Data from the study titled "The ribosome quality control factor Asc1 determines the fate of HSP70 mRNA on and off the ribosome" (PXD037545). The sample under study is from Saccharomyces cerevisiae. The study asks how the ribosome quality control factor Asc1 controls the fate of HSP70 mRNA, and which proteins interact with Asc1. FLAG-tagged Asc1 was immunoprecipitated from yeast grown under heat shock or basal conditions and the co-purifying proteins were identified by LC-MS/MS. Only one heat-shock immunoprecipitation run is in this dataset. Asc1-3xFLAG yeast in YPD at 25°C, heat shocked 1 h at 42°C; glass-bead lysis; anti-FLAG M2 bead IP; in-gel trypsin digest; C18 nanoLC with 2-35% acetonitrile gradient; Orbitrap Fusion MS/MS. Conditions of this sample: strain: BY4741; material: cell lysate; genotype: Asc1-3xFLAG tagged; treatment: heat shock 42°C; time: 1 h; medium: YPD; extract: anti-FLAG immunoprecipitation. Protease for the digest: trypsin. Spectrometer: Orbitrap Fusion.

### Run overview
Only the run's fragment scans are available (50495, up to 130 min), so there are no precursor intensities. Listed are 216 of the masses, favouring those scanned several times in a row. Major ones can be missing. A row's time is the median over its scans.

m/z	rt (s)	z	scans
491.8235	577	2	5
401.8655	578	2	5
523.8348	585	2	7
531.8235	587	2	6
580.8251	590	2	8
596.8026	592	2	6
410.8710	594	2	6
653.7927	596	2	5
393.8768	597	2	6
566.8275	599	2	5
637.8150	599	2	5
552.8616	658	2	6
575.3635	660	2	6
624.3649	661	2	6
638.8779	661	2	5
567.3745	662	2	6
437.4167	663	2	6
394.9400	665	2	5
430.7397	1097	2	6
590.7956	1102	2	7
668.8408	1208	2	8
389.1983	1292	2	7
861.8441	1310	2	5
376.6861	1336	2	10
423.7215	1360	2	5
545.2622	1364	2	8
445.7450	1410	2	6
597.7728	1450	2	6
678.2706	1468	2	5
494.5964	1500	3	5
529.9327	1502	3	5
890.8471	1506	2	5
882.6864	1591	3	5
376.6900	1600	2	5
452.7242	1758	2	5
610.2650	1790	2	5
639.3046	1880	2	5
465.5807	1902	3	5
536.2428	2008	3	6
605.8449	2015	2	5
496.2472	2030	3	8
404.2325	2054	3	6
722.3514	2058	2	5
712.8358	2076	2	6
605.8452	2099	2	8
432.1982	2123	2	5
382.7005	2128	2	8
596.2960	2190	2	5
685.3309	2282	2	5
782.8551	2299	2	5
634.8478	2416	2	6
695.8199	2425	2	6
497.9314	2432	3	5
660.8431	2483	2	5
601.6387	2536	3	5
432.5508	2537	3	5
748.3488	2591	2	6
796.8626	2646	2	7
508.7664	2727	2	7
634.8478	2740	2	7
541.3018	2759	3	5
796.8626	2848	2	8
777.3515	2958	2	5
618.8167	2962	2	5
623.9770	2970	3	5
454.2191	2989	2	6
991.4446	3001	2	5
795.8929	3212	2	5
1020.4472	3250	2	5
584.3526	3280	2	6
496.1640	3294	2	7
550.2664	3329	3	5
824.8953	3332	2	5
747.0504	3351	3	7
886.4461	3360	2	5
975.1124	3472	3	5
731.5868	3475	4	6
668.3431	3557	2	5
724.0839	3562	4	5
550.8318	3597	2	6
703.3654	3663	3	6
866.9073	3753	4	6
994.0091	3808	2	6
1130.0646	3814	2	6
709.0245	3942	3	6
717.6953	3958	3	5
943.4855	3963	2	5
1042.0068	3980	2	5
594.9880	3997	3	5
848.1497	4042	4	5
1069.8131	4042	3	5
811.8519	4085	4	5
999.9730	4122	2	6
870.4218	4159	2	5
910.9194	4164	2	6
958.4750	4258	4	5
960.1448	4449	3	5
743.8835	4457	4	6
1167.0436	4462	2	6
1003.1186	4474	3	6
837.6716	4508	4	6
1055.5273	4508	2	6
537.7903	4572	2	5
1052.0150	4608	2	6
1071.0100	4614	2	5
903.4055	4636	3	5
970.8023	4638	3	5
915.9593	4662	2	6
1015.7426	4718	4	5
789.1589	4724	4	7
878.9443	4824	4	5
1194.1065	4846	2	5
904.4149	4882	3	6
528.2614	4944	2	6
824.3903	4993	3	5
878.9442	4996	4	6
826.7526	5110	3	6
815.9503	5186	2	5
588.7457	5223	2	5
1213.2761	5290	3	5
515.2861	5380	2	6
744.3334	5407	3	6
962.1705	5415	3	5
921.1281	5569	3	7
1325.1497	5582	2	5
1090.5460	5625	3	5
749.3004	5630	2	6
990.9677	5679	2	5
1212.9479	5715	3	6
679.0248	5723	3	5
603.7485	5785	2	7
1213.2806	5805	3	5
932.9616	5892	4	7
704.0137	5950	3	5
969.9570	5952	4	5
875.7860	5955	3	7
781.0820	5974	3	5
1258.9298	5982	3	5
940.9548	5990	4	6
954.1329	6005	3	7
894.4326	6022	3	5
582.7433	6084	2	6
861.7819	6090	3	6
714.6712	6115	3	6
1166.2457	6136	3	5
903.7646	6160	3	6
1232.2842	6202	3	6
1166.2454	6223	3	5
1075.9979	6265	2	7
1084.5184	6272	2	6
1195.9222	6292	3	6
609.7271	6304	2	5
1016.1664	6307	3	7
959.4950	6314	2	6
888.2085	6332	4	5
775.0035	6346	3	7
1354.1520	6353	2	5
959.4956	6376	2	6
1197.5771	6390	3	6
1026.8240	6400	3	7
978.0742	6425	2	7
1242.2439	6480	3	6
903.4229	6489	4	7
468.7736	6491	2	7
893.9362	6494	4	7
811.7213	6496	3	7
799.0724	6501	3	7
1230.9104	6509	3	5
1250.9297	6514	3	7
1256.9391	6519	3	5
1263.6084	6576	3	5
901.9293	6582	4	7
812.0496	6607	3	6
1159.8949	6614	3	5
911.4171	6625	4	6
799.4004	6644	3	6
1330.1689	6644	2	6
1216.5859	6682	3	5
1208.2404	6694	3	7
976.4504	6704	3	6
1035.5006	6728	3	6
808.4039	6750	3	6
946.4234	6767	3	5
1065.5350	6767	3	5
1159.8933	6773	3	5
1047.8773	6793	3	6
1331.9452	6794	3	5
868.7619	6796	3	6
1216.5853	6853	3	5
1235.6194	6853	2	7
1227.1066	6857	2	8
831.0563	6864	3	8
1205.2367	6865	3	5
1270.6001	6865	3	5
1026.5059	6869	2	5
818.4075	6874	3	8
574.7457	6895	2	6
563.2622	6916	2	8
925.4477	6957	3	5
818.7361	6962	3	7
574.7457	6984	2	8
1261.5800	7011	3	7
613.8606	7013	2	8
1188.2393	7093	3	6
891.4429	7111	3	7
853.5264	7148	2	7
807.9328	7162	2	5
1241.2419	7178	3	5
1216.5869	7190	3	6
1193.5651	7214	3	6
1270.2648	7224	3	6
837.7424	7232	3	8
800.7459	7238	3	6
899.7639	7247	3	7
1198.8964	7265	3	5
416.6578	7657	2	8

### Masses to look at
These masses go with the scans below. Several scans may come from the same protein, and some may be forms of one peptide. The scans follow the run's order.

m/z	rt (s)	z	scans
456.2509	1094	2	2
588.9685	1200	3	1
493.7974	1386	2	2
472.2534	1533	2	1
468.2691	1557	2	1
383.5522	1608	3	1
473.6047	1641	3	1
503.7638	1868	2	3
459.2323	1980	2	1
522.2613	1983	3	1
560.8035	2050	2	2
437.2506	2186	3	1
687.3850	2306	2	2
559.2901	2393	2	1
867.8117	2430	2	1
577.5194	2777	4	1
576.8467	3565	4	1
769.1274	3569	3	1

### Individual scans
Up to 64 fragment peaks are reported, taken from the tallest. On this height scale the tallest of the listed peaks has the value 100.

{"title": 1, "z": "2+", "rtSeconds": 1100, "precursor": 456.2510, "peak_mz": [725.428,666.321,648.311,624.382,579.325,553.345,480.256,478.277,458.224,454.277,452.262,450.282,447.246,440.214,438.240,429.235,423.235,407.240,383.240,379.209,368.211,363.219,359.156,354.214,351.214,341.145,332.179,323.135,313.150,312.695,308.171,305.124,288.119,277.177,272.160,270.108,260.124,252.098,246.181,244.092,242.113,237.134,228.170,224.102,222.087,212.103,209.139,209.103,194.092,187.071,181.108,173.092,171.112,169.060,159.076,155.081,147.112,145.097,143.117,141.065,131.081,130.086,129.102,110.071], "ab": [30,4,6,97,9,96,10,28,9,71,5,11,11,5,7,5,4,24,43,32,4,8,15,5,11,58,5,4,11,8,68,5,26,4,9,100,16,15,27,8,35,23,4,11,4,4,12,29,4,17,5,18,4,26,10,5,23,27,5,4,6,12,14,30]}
Fragment annotation: 110.071 is immonium H, 129.102 is y1-H2O, 130.086 is y1-NH3, 143.117 is internal AV-CO, 145.097 is internal AT-CO, 147.112 is y1, 155.081 is internal AT-H2O, 159.076 is a2, 169.060 is b2-H2O, 171.112 is internal AV, 173.092 is internal AT, 181.108 is internal AH-CO, 187.071 is b2, 209.103 is internal AH, 209.139 is internal HV-CO, 228.170 is y2-H2O, 237.134 is internal HV, 246.181 is y2, 260.124 is a3, 270.108 is b3-H2O, 272.160 is internal TAV, 277.177 is y5²⁺, 288.119 is b3, 308.171 is internal VAH, 312.695 is y6²⁺, 341.145 is b4-H2O, 354.214 is y7-H2O²⁺, 359.156 is b4, 363.219 is y7²⁺, 379.209 is internal AVAH, 383.240 is y3, 407.240 is internal VAHV, 440.214 is b5-H2O, 447.246 is prec-H2O²⁺, 454.277 is y4, 458.224 is b5, 553.345 is y5, 624.382 is y6, 648.311 is b7-H2O, 666.321 is b7, 725.428 is y7
Ranked matches: {"[Formyl]-SATAVAHVK": 0.90}

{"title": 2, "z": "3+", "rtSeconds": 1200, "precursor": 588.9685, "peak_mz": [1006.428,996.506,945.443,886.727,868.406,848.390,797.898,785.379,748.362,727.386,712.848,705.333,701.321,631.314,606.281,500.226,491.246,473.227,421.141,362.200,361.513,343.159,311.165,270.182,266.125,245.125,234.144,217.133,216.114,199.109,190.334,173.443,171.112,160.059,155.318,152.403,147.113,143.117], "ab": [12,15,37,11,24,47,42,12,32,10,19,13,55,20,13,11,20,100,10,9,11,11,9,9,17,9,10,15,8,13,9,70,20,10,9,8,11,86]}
Fragment annotation: 143.117 is a2, 147.113 is y1, 171.112 is b2, 234.144 is y2, 266.125 is internal HQ, 270.182 is b3, 362.200 is y3, 473.227 is y4-H2O, 491.246 is y4, 500.226 is internal AYHQ, 606.281 is y5, 631.314 is y10²⁺, 705.333 is y6, 712.848 is y11²⁺, 748.362 is y12²⁺, 797.898 is y13²⁺, 868.406 is y7, 996.506 is y8
Ranked matches: {"GLVAYHQKYVDEQSK": 0.99}

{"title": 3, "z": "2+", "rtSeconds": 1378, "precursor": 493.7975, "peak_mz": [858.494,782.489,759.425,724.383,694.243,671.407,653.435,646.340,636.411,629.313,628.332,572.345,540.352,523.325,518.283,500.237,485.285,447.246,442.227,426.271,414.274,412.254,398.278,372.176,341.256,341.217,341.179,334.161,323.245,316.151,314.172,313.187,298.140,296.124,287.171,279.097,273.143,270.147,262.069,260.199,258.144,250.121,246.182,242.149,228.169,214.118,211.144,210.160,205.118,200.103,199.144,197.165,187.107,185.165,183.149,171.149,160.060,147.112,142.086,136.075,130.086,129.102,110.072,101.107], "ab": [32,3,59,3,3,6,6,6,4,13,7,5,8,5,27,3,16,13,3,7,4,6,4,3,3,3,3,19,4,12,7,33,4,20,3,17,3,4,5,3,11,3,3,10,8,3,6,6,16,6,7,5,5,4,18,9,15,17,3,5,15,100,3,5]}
Fragment annotation: 101.107 is a1, 129.102 is y1-H2O, 130.086 is y1-NH3, 147.112 is y1, 210.160 is b2-H2O, 211.144 is b2-NH3, 228.169 is b2, 260.199 is y2, 323.245 is b3-H2O, 341.256 is b3, 372.176 is internal IEE, 485.285 is prec-NH3²⁺, 500.237 is internal IEEQ, 628.332 is y5-H2O, 629.313 is y5-NH3, 646.340 is y5, 759.425 is y6, 858.494 is y7
Ranked matches: {"KVIEEQLK": 0.98}

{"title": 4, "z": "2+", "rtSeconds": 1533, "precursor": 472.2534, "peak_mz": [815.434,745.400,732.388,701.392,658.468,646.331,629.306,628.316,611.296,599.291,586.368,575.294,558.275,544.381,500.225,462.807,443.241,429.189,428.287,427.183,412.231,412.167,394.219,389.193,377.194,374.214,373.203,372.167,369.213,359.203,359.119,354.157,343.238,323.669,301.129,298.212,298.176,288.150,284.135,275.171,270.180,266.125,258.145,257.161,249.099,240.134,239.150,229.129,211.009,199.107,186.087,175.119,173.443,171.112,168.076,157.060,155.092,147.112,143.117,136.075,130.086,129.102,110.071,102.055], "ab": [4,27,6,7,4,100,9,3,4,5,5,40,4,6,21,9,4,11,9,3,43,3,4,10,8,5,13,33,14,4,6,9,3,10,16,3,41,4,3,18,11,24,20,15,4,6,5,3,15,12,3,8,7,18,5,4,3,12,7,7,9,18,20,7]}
Fragment annotation: 110.071 is immonium H, 129.102 is y1-H2O, 130.086 is y1-NH3, 136.075 is immonium Y, 147.112 is y1, 171.112 is a2, 199.107 is b2, 257.161 is y2-H2O, 258.145 is y2-NH3, 266.125 is internal HQ, 270.180 is a3, 275.171 is y2, 288.150 is y4²⁺, 298.176 is b3, 301.129 is internal YH, 323.669 is y5²⁺, 369.213 is b4, 372.167 is internal AYH, 373.203 is y6²⁺, 394.219 is y3-H2O, 412.231 is y3, 429.189 is internal YHQ, 500.225 is internal AYHQ, 575.294 is y4, 629.306 is y5-NH3, 646.331 is y5, 745.400 is y6
Ranked matches: {"[Formyl]-GLVAYHQK": 0.90}

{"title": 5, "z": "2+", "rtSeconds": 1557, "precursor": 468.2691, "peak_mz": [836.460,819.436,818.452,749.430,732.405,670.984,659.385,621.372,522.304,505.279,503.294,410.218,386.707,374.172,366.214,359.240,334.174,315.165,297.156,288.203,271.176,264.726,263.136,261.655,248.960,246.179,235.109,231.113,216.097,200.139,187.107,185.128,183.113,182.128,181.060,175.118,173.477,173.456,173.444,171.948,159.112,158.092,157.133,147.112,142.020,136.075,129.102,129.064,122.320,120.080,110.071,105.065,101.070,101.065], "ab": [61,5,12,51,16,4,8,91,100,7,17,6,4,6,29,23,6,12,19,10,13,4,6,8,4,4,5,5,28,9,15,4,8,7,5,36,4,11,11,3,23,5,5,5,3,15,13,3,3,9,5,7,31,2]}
Fragment annotation: 101.070 is immonium Q, 136.075 is immonium Y, 157.133 is internal AI-CO, 158.092 is y1-NH3, 159.112 is a2, 175.118 is y1, 185.128 is internal AI, 187.107 is b2, 216.097 is internal SQ, 235.109 is internal YA, 261.655 is y4²⁺, 263.136 is internal VY, 271.176 is y2-NH3, 288.203 is y2, 297.156 is b3-H2O, 315.165 is b3, 334.174 is internal VYA, 359.240 is y3, 410.218 is y7-NH3²⁺, 505.279 is y4-NH3, 522.304 is y4, 621.372 is y5, 732.405 is y6-NH3, 749.430 is y6, 818.452 is y7-H2O, 819.436 is y7-NH3, 836.460 is y7
Ranked matches: {"VSQVYAIR": 0.99}

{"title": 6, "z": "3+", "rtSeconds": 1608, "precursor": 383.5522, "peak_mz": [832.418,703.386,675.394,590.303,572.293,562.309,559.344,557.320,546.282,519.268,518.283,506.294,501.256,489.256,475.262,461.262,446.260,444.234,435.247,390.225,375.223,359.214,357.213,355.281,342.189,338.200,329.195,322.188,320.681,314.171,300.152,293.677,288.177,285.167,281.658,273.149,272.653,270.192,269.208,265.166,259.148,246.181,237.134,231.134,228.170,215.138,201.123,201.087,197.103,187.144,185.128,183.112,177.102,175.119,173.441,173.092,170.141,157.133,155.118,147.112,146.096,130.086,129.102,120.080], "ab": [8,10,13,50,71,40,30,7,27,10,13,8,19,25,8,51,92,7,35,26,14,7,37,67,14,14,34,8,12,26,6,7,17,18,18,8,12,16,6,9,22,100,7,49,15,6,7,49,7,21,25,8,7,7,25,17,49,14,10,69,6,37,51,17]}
Fragment annotation: 120.080 is immonium F, 129.102 is y1-H2O, 130.086 is y1-NH3, 147.112 is y1, 228.170 is y2-H2O, 246.181 is y2, 285.167 is b3, 300.152 is internal AEV, 314.171 is internal LAE, 322.188 is y6-NH3²⁺, 342.189 is b4, 357.213 is y3-H2O, 375.223 is y3, 446.260 is y4, 461.262 is a5, 489.256 is b5, 559.344 is y5, 562.309 is a6, 572.293 is b6-H2O, 590.303 is b6, 675.394 is a7, 703.386 is b7
Ranked matches: {"AGRGFTLAEVK": 0.99}

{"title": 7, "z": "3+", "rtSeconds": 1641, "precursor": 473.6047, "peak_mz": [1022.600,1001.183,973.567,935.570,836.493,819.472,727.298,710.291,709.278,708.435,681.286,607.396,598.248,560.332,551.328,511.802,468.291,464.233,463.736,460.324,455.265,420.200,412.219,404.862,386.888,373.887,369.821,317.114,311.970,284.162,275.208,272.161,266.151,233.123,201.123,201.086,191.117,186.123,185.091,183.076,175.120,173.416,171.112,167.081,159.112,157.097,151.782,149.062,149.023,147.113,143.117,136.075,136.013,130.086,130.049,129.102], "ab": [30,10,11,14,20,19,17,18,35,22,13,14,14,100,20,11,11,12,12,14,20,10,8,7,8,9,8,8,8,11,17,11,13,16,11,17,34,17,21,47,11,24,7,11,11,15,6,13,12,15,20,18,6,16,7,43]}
Fragment annotation: 129.102 is y1-H2O, 130.049 is b1, 130.086 is y1-NH3, 143.117 is internal AV-CO, 147.113 is y1, 157.097 is internal PS-CO, 167.081 is internal PS-H2O, 171.112 is internal AV, 183.076 is b2-H2O, 185.091 is internal PS, 186.123 is internal GK, 201.086 is b2, 266.151 is internal VPS-H2O, 272.161 is a3, 275.208 is y2, 284.162 is internal VPS, 373.887 is y10³⁺, 412.219 is internal PSVQ, 460.324 is y4, 468.291 is y8²⁺, 511.802 is y9²⁺, 551.328 is y10-H2O²⁺, 560.332 is y10²⁺, 607.396 is y5, 708.435 is y6, 819.472 is y7-NH3, 836.493 is y7, 935.570 is y8, 1022.600 is y9
Ranked matches: {"[Acetyl]-SAVPSVQTFGKKK": 0.99}

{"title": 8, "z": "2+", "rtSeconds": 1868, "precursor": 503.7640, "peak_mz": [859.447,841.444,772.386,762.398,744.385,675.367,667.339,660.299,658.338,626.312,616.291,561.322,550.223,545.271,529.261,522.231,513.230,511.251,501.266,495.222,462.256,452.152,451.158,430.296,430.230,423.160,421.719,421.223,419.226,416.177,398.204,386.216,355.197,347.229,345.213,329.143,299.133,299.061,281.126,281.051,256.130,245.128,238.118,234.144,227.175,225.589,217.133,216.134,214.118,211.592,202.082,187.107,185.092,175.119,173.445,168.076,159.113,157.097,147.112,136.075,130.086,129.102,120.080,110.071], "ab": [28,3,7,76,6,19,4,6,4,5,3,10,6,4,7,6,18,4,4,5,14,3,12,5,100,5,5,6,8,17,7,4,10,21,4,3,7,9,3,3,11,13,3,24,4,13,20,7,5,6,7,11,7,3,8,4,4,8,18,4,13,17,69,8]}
Fragment annotation: 120.080 is immonium F, 129.102 is y1-H2O, 130.086 is y1-NH3, 147.112 is y1, 157.097 is internal PS-CO, 185.092 is internal PS, 202.082 is internal SN, 214.118 is internal NV, 216.134 is y2-H2O, 217.133 is a2, 234.144 is y2, 245.128 is b2, 281.126 is internal PSN-H2O, 299.133 is internal PSN, 329.143 is internal NVD, 347.229 is y3, 398.204 is internal PSNV, 416.177 is internal SNVD, 421.223 is y8-H2O²⁺, 421.719 is y8-NH3²⁺, 430.230 is y8²⁺, 462.256 is y4, 513.230 is internal PSNVD, 545.271 is b5, 561.322 is y5, 626.312 is internal PSNVDI, 658.338 is y6-NH3, 660.299 is b6, 675.367 is y6, 744.385 is y7-H2O, 762.398 is y7, 841.444 is y8-H2O, 859.447 is y8
Ranked matches: {"FPSNVDISK": 0.99}

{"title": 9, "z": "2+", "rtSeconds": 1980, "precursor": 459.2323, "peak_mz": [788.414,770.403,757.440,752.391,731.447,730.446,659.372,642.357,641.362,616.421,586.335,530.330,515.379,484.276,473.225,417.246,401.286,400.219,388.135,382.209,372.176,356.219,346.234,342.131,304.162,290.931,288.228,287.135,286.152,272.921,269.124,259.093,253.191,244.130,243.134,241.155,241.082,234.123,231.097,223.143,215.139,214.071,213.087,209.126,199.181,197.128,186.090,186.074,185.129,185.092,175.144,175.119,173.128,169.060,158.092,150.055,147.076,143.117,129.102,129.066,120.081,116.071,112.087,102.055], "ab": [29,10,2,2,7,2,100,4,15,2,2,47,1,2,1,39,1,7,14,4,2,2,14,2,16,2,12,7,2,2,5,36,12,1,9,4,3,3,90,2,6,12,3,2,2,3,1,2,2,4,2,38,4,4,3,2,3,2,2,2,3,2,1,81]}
Fragment annotation: 102.055 is a1, 112.087 is immonium R-NH3, 158.092 is y1-NH3, 175.119 is y1, 215.139 is internal EL-CO, 231.097 is a2, 241.082 is b2-H2O, 243.134 is internal EL, 259.093 is b2, 286.152 is y2-H2O, 287.135 is y2-NH3, 304.162 is y2, 356.219 is internal ELI, 372.176 is internal EEL, 388.135 is b3, 400.219 is y3-NH3, 417.246 is y3, 530.330 is y4, 641.362 is y5-H2O, 659.372 is y5, 770.403 is y6-H2O, 788.414 is y6
Ranked matches: {"EEELIER": 0.95}

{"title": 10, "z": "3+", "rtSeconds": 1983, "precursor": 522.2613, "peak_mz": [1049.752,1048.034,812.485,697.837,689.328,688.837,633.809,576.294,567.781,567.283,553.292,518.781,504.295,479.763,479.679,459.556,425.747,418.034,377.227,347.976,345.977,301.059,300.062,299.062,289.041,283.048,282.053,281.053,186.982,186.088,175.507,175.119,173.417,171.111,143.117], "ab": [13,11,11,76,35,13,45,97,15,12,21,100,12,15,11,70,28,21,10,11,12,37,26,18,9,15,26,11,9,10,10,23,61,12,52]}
Fragment annotation: 143.117 is a2, 171.111 is b2, 175.119 is y1, 425.747 is y7²⁺, 518.781 is y9²⁺, 567.283 is y10-H2O²⁺, 567.781 is y10-NH3²⁺, 576.294 is y10²⁺, 633.809 is y11²⁺, 688.837 is y12-H2O²⁺, 689.328 is y12-NH3²⁺, 697.837 is y12²⁺
Ranked matches: {"AVQDN[Deamidated]GESAFRTLR": 0.90}

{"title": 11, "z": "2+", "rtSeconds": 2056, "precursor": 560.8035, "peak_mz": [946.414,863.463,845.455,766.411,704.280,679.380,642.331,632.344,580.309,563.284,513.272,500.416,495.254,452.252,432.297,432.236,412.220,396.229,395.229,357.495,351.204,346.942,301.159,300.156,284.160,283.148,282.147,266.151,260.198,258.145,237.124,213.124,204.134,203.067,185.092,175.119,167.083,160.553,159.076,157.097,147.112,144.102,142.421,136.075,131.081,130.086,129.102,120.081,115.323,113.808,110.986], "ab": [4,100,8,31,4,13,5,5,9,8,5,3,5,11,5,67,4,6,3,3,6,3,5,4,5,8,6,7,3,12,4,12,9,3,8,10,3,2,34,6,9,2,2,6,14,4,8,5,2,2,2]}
Fragment annotation: 120.081 is immonium F, 129.102 is y1-H2O, 130.086 is y1-NH3, 131.081 is a2, 147.112 is y1, 157.097 is internal PS-CO, 159.076 is b2, 167.083 is internal PS-H2O, 185.092 is internal PS, 204.134 is y2, 258.145 is b3, 266.151 is internal VPS-H2O, 282.147 is y5-NH3²⁺, 284.160 is internal VPS, 351.204 is y3, 412.220 is internal PSVQ, 432.236 is y8²⁺, 452.252 is y4, 563.284 is y5-NH3, 580.309 is y5, 679.380 is y6, 766.411 is y7, 845.455 is y8-H2O, 863.463 is y8
Ranked matches: {"SAVPSVQTFGK": 0.99}

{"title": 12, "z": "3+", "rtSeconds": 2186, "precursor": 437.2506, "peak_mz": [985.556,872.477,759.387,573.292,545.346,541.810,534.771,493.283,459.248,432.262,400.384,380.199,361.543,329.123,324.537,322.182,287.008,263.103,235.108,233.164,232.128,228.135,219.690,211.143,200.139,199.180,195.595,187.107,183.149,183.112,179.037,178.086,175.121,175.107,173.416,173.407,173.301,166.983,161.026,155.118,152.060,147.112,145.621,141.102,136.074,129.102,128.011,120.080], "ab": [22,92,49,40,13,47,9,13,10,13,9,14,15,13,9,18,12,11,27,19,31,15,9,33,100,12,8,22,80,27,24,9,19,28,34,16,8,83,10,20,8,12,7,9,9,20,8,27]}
Fragment annotation: 120.080 is immonium F, 175.121 is y1, 183.149 is internal LP-CO, 200.139 is a2, 211.143 is internal LP, 228.135 is b2, 322.182 is y2, 361.543 is y8³⁺, 380.199 is y5²⁺, 459.248 is y3, 493.283 is y7²⁺, 541.810 is y8²⁺, 573.292 is y4, 759.387 is y5, 872.477 is y6, 985.556 is y7
Ranked matches: {"NLPILK[Carboxymethyl]NHFR": 0.75}

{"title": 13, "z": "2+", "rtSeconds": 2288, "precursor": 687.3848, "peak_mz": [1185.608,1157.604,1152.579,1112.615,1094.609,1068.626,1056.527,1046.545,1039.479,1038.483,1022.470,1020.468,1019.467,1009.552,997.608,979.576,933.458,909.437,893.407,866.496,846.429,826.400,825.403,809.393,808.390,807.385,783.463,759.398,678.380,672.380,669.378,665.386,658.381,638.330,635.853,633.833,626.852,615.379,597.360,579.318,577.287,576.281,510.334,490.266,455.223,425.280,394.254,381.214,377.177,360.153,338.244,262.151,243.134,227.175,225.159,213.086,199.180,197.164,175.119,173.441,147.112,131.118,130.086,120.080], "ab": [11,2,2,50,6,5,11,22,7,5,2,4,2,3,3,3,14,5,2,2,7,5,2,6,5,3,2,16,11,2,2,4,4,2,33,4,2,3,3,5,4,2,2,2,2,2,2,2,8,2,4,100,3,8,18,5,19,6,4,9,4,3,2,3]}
Fragment annotation: 175.119 is y1, 199.180 is a2, 227.175 is b2, 597.360 is b6-H2O, 678.380 is prec-H2O²⁺, 759.398 is y7, 846.429 is y8
Ranked matches: {"LLSTISSQ[Deamidated]IPGTR": 0.45}

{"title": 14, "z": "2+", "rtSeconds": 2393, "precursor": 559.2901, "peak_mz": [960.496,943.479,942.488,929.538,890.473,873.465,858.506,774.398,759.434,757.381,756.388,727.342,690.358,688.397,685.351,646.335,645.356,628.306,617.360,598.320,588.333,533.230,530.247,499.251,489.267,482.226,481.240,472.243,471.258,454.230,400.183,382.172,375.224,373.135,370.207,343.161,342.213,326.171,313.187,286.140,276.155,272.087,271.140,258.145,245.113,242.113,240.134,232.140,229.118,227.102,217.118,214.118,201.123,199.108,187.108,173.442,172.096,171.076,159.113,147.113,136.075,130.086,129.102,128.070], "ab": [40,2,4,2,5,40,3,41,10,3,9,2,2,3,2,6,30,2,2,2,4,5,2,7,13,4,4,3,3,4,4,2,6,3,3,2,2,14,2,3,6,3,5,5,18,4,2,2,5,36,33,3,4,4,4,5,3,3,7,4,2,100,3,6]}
Fragment annotation: 129.102 is a1, 130.086 is y1-NH3, 147.113 is y1, 258.145 is y2-H2O, 271.140 is b2, 276.155 is y2, 342.213 is a3, 343.161 is internal NVE, 370.207 is b3, 471.258 is a4, 472.243 is y8-H2O²⁺, 481.240 is y8²⁺, 482.226 is b4-NH3, 499.251 is b4, 943.479 is y8-H2O
Ranked matches: {"K[Formyl]NVETLEEK": 0.45, "[Formyl]-KNVETLEEK": 0.35}

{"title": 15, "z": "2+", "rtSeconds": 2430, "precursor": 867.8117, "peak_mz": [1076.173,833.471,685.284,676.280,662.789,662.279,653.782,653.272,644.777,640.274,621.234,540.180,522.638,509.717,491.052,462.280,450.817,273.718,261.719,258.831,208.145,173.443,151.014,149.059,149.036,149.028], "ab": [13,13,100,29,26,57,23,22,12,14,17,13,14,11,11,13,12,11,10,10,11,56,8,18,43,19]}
Fragment annotation: no assignments
Ranked matches: none found

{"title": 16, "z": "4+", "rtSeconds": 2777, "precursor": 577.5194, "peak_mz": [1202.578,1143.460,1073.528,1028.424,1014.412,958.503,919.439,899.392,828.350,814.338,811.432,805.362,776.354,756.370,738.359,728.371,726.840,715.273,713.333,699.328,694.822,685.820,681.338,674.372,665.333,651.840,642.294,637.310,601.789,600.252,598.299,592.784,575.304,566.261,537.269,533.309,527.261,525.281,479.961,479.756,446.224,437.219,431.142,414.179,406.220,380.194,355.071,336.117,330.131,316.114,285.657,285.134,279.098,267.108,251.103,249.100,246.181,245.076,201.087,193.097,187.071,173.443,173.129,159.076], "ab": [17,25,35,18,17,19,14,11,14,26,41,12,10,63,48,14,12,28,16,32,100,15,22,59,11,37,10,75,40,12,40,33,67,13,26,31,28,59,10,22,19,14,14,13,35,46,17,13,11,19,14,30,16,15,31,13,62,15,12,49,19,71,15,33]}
Fragment annotation: 159.076 is internal TG, 187.071 is internal DA, 201.087 is internal AE, 245.076 is internal ED, 246.181 is y2, 249.100 is internal EH-H2O, 251.103 is internal YD-CO, 267.108 is internal EH, 279.098 is internal YD, 285.134 is internal HF, 316.114 is internal DAE, 330.131 is internal AEE, 336.117 is internal GYD, 380.194 is b3, 406.220 is y7²⁺, 414.179 is internal EHF, 431.142 is internal DAED, 437.219 is internal HVAE, 479.756 is y8²⁺, 527.261 is b4, 537.269 is y9²⁺, 575.304 is y5, 592.784 is y10-H2O²⁺, 598.299 is b5, 601.789 is y10²⁺, 637.310 is y11²⁺, 674.372 is y6, 681.338 is b6-H2O, 685.820 is y12-H2O²⁺, 694.822 is y12²⁺, 728.371 is a7, 738.359 is b7-H2O, 756.370 is b7, 776.354 is y13²⁺, 811.432 is y7, 919.439 is b8, 958.503 is y8, 1073.528 is y9, 1202.578 is y10
Ranked matches: {"LEHFATGYDAEDFHVAEEVK": 0.99}

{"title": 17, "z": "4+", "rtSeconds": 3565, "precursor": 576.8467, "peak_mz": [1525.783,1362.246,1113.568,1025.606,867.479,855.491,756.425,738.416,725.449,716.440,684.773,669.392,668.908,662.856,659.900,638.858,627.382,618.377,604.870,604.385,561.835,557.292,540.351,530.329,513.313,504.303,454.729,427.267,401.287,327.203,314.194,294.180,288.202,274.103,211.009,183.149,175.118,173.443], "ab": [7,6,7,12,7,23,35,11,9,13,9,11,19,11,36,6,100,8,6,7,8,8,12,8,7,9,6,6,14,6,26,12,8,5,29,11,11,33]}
Fragment annotation: 175.118 is y1, 288.202 is y2, 314.194 is y5²⁺, 401.287 is y3, 427.267 is b5, 504.303 is b11-H2O²⁺, 513.313 is b11²⁺, 530.329 is y4, 540.351 is b6, 561.835 is b12²⁺, 618.377 is b13²⁺, 627.382 is y5, 659.900 is b14-H2O²⁺, 668.908 is b14²⁺, 716.440 is b15-H2O²⁺, 725.449 is b15²⁺, 738.416 is y6-H2O, 756.425 is y6, 855.491 is y7, 1025.606 is b11
Ranked matches: {"AGKGLIKVNGSPITLVEPEILR": 0.99}

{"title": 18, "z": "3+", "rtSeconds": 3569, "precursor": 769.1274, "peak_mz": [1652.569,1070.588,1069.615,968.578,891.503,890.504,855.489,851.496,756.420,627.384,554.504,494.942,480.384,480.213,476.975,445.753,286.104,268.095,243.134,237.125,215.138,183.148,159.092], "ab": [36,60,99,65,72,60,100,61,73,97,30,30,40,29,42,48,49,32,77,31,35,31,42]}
Fragment annotation: 627.384 is y5, 756.420 is y6, 855.489 is y7, 968.578 is y8, 1069.615 is y9
Ranked matches: {"AGKGLIKVNGSPITLVEPEILR picked at isotope +1": 0.60}

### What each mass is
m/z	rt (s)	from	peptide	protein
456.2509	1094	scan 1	[Formyl]-SATAVAHVK	RPS16A
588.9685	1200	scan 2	GLVAYHQKYVDEQSK	RPS16A
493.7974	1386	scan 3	KVIEEQLK	SMC4
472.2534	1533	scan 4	[Formyl]-GLVAYHQK	RPS16A
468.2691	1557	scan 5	VSQVYAIR	RPS16A
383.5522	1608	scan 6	AGRGFTLAEVK	RPL13B (or a close relative)
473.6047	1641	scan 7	[Acetyl]-SAVPSVQTFGKKK	RPS16A
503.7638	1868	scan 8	FPSNVDISK	RPA34
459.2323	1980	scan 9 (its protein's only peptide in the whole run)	EEELIER	BRN1 (rests on one peptide)
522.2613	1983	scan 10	AVQDN[Deamidated]GESAFRTLR	RPL13B (or a close relative)
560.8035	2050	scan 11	SAVPSVQTFGK	RPS16A
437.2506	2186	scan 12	NLPILK[Carboxymethyl]NHFR (uncertain)	RPL13B (or a close relative), if the peptide is right
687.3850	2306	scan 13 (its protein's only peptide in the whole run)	LLSTISSQ[Deamidated]IPGTR (only a guess)	MAS1, if the peptide is right (rests on one peptide)
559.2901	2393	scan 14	K[Formyl]NVETLEEK (only a guess)	SMC4, if the peptide is right
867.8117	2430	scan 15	unassigned	-
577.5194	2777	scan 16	LEHFATGYDAEDFHVAEEVK	RPA34
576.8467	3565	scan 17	AGKGLIKVNGSPITLVEPEILR	RPS16A
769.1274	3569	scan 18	AGKGLIKVNGSPITLVEPEILR picked at isotope +1 (uncertain)	RPS16A, if the peptide is right

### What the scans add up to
- Scans 1, 2, 4, 5, 7, 11 and 17: 7 peptides of Small ribosomal subunit protein uS9A (RPS16A, P0CX51). These scans cover residues 2-45, 75-82 and 88-102 of its 143 residues. Scan 18 may belong here too.
- Scans 6 and 10: 2 peptides of Large ribosomal subunit protein eL13B (RPL13B, P40212). These scans cover residues 71-81 and 158-171 of its 199 residues. Each could also come from a close relative. Scan 12 may belong here too.
- Scans 8 and 16: 2 peptides of DNA-directed RNA polymerase I subunit RPA34 (RPA34, P47006). These scans cover residues 58-66 and 168-187 of its 233 residues.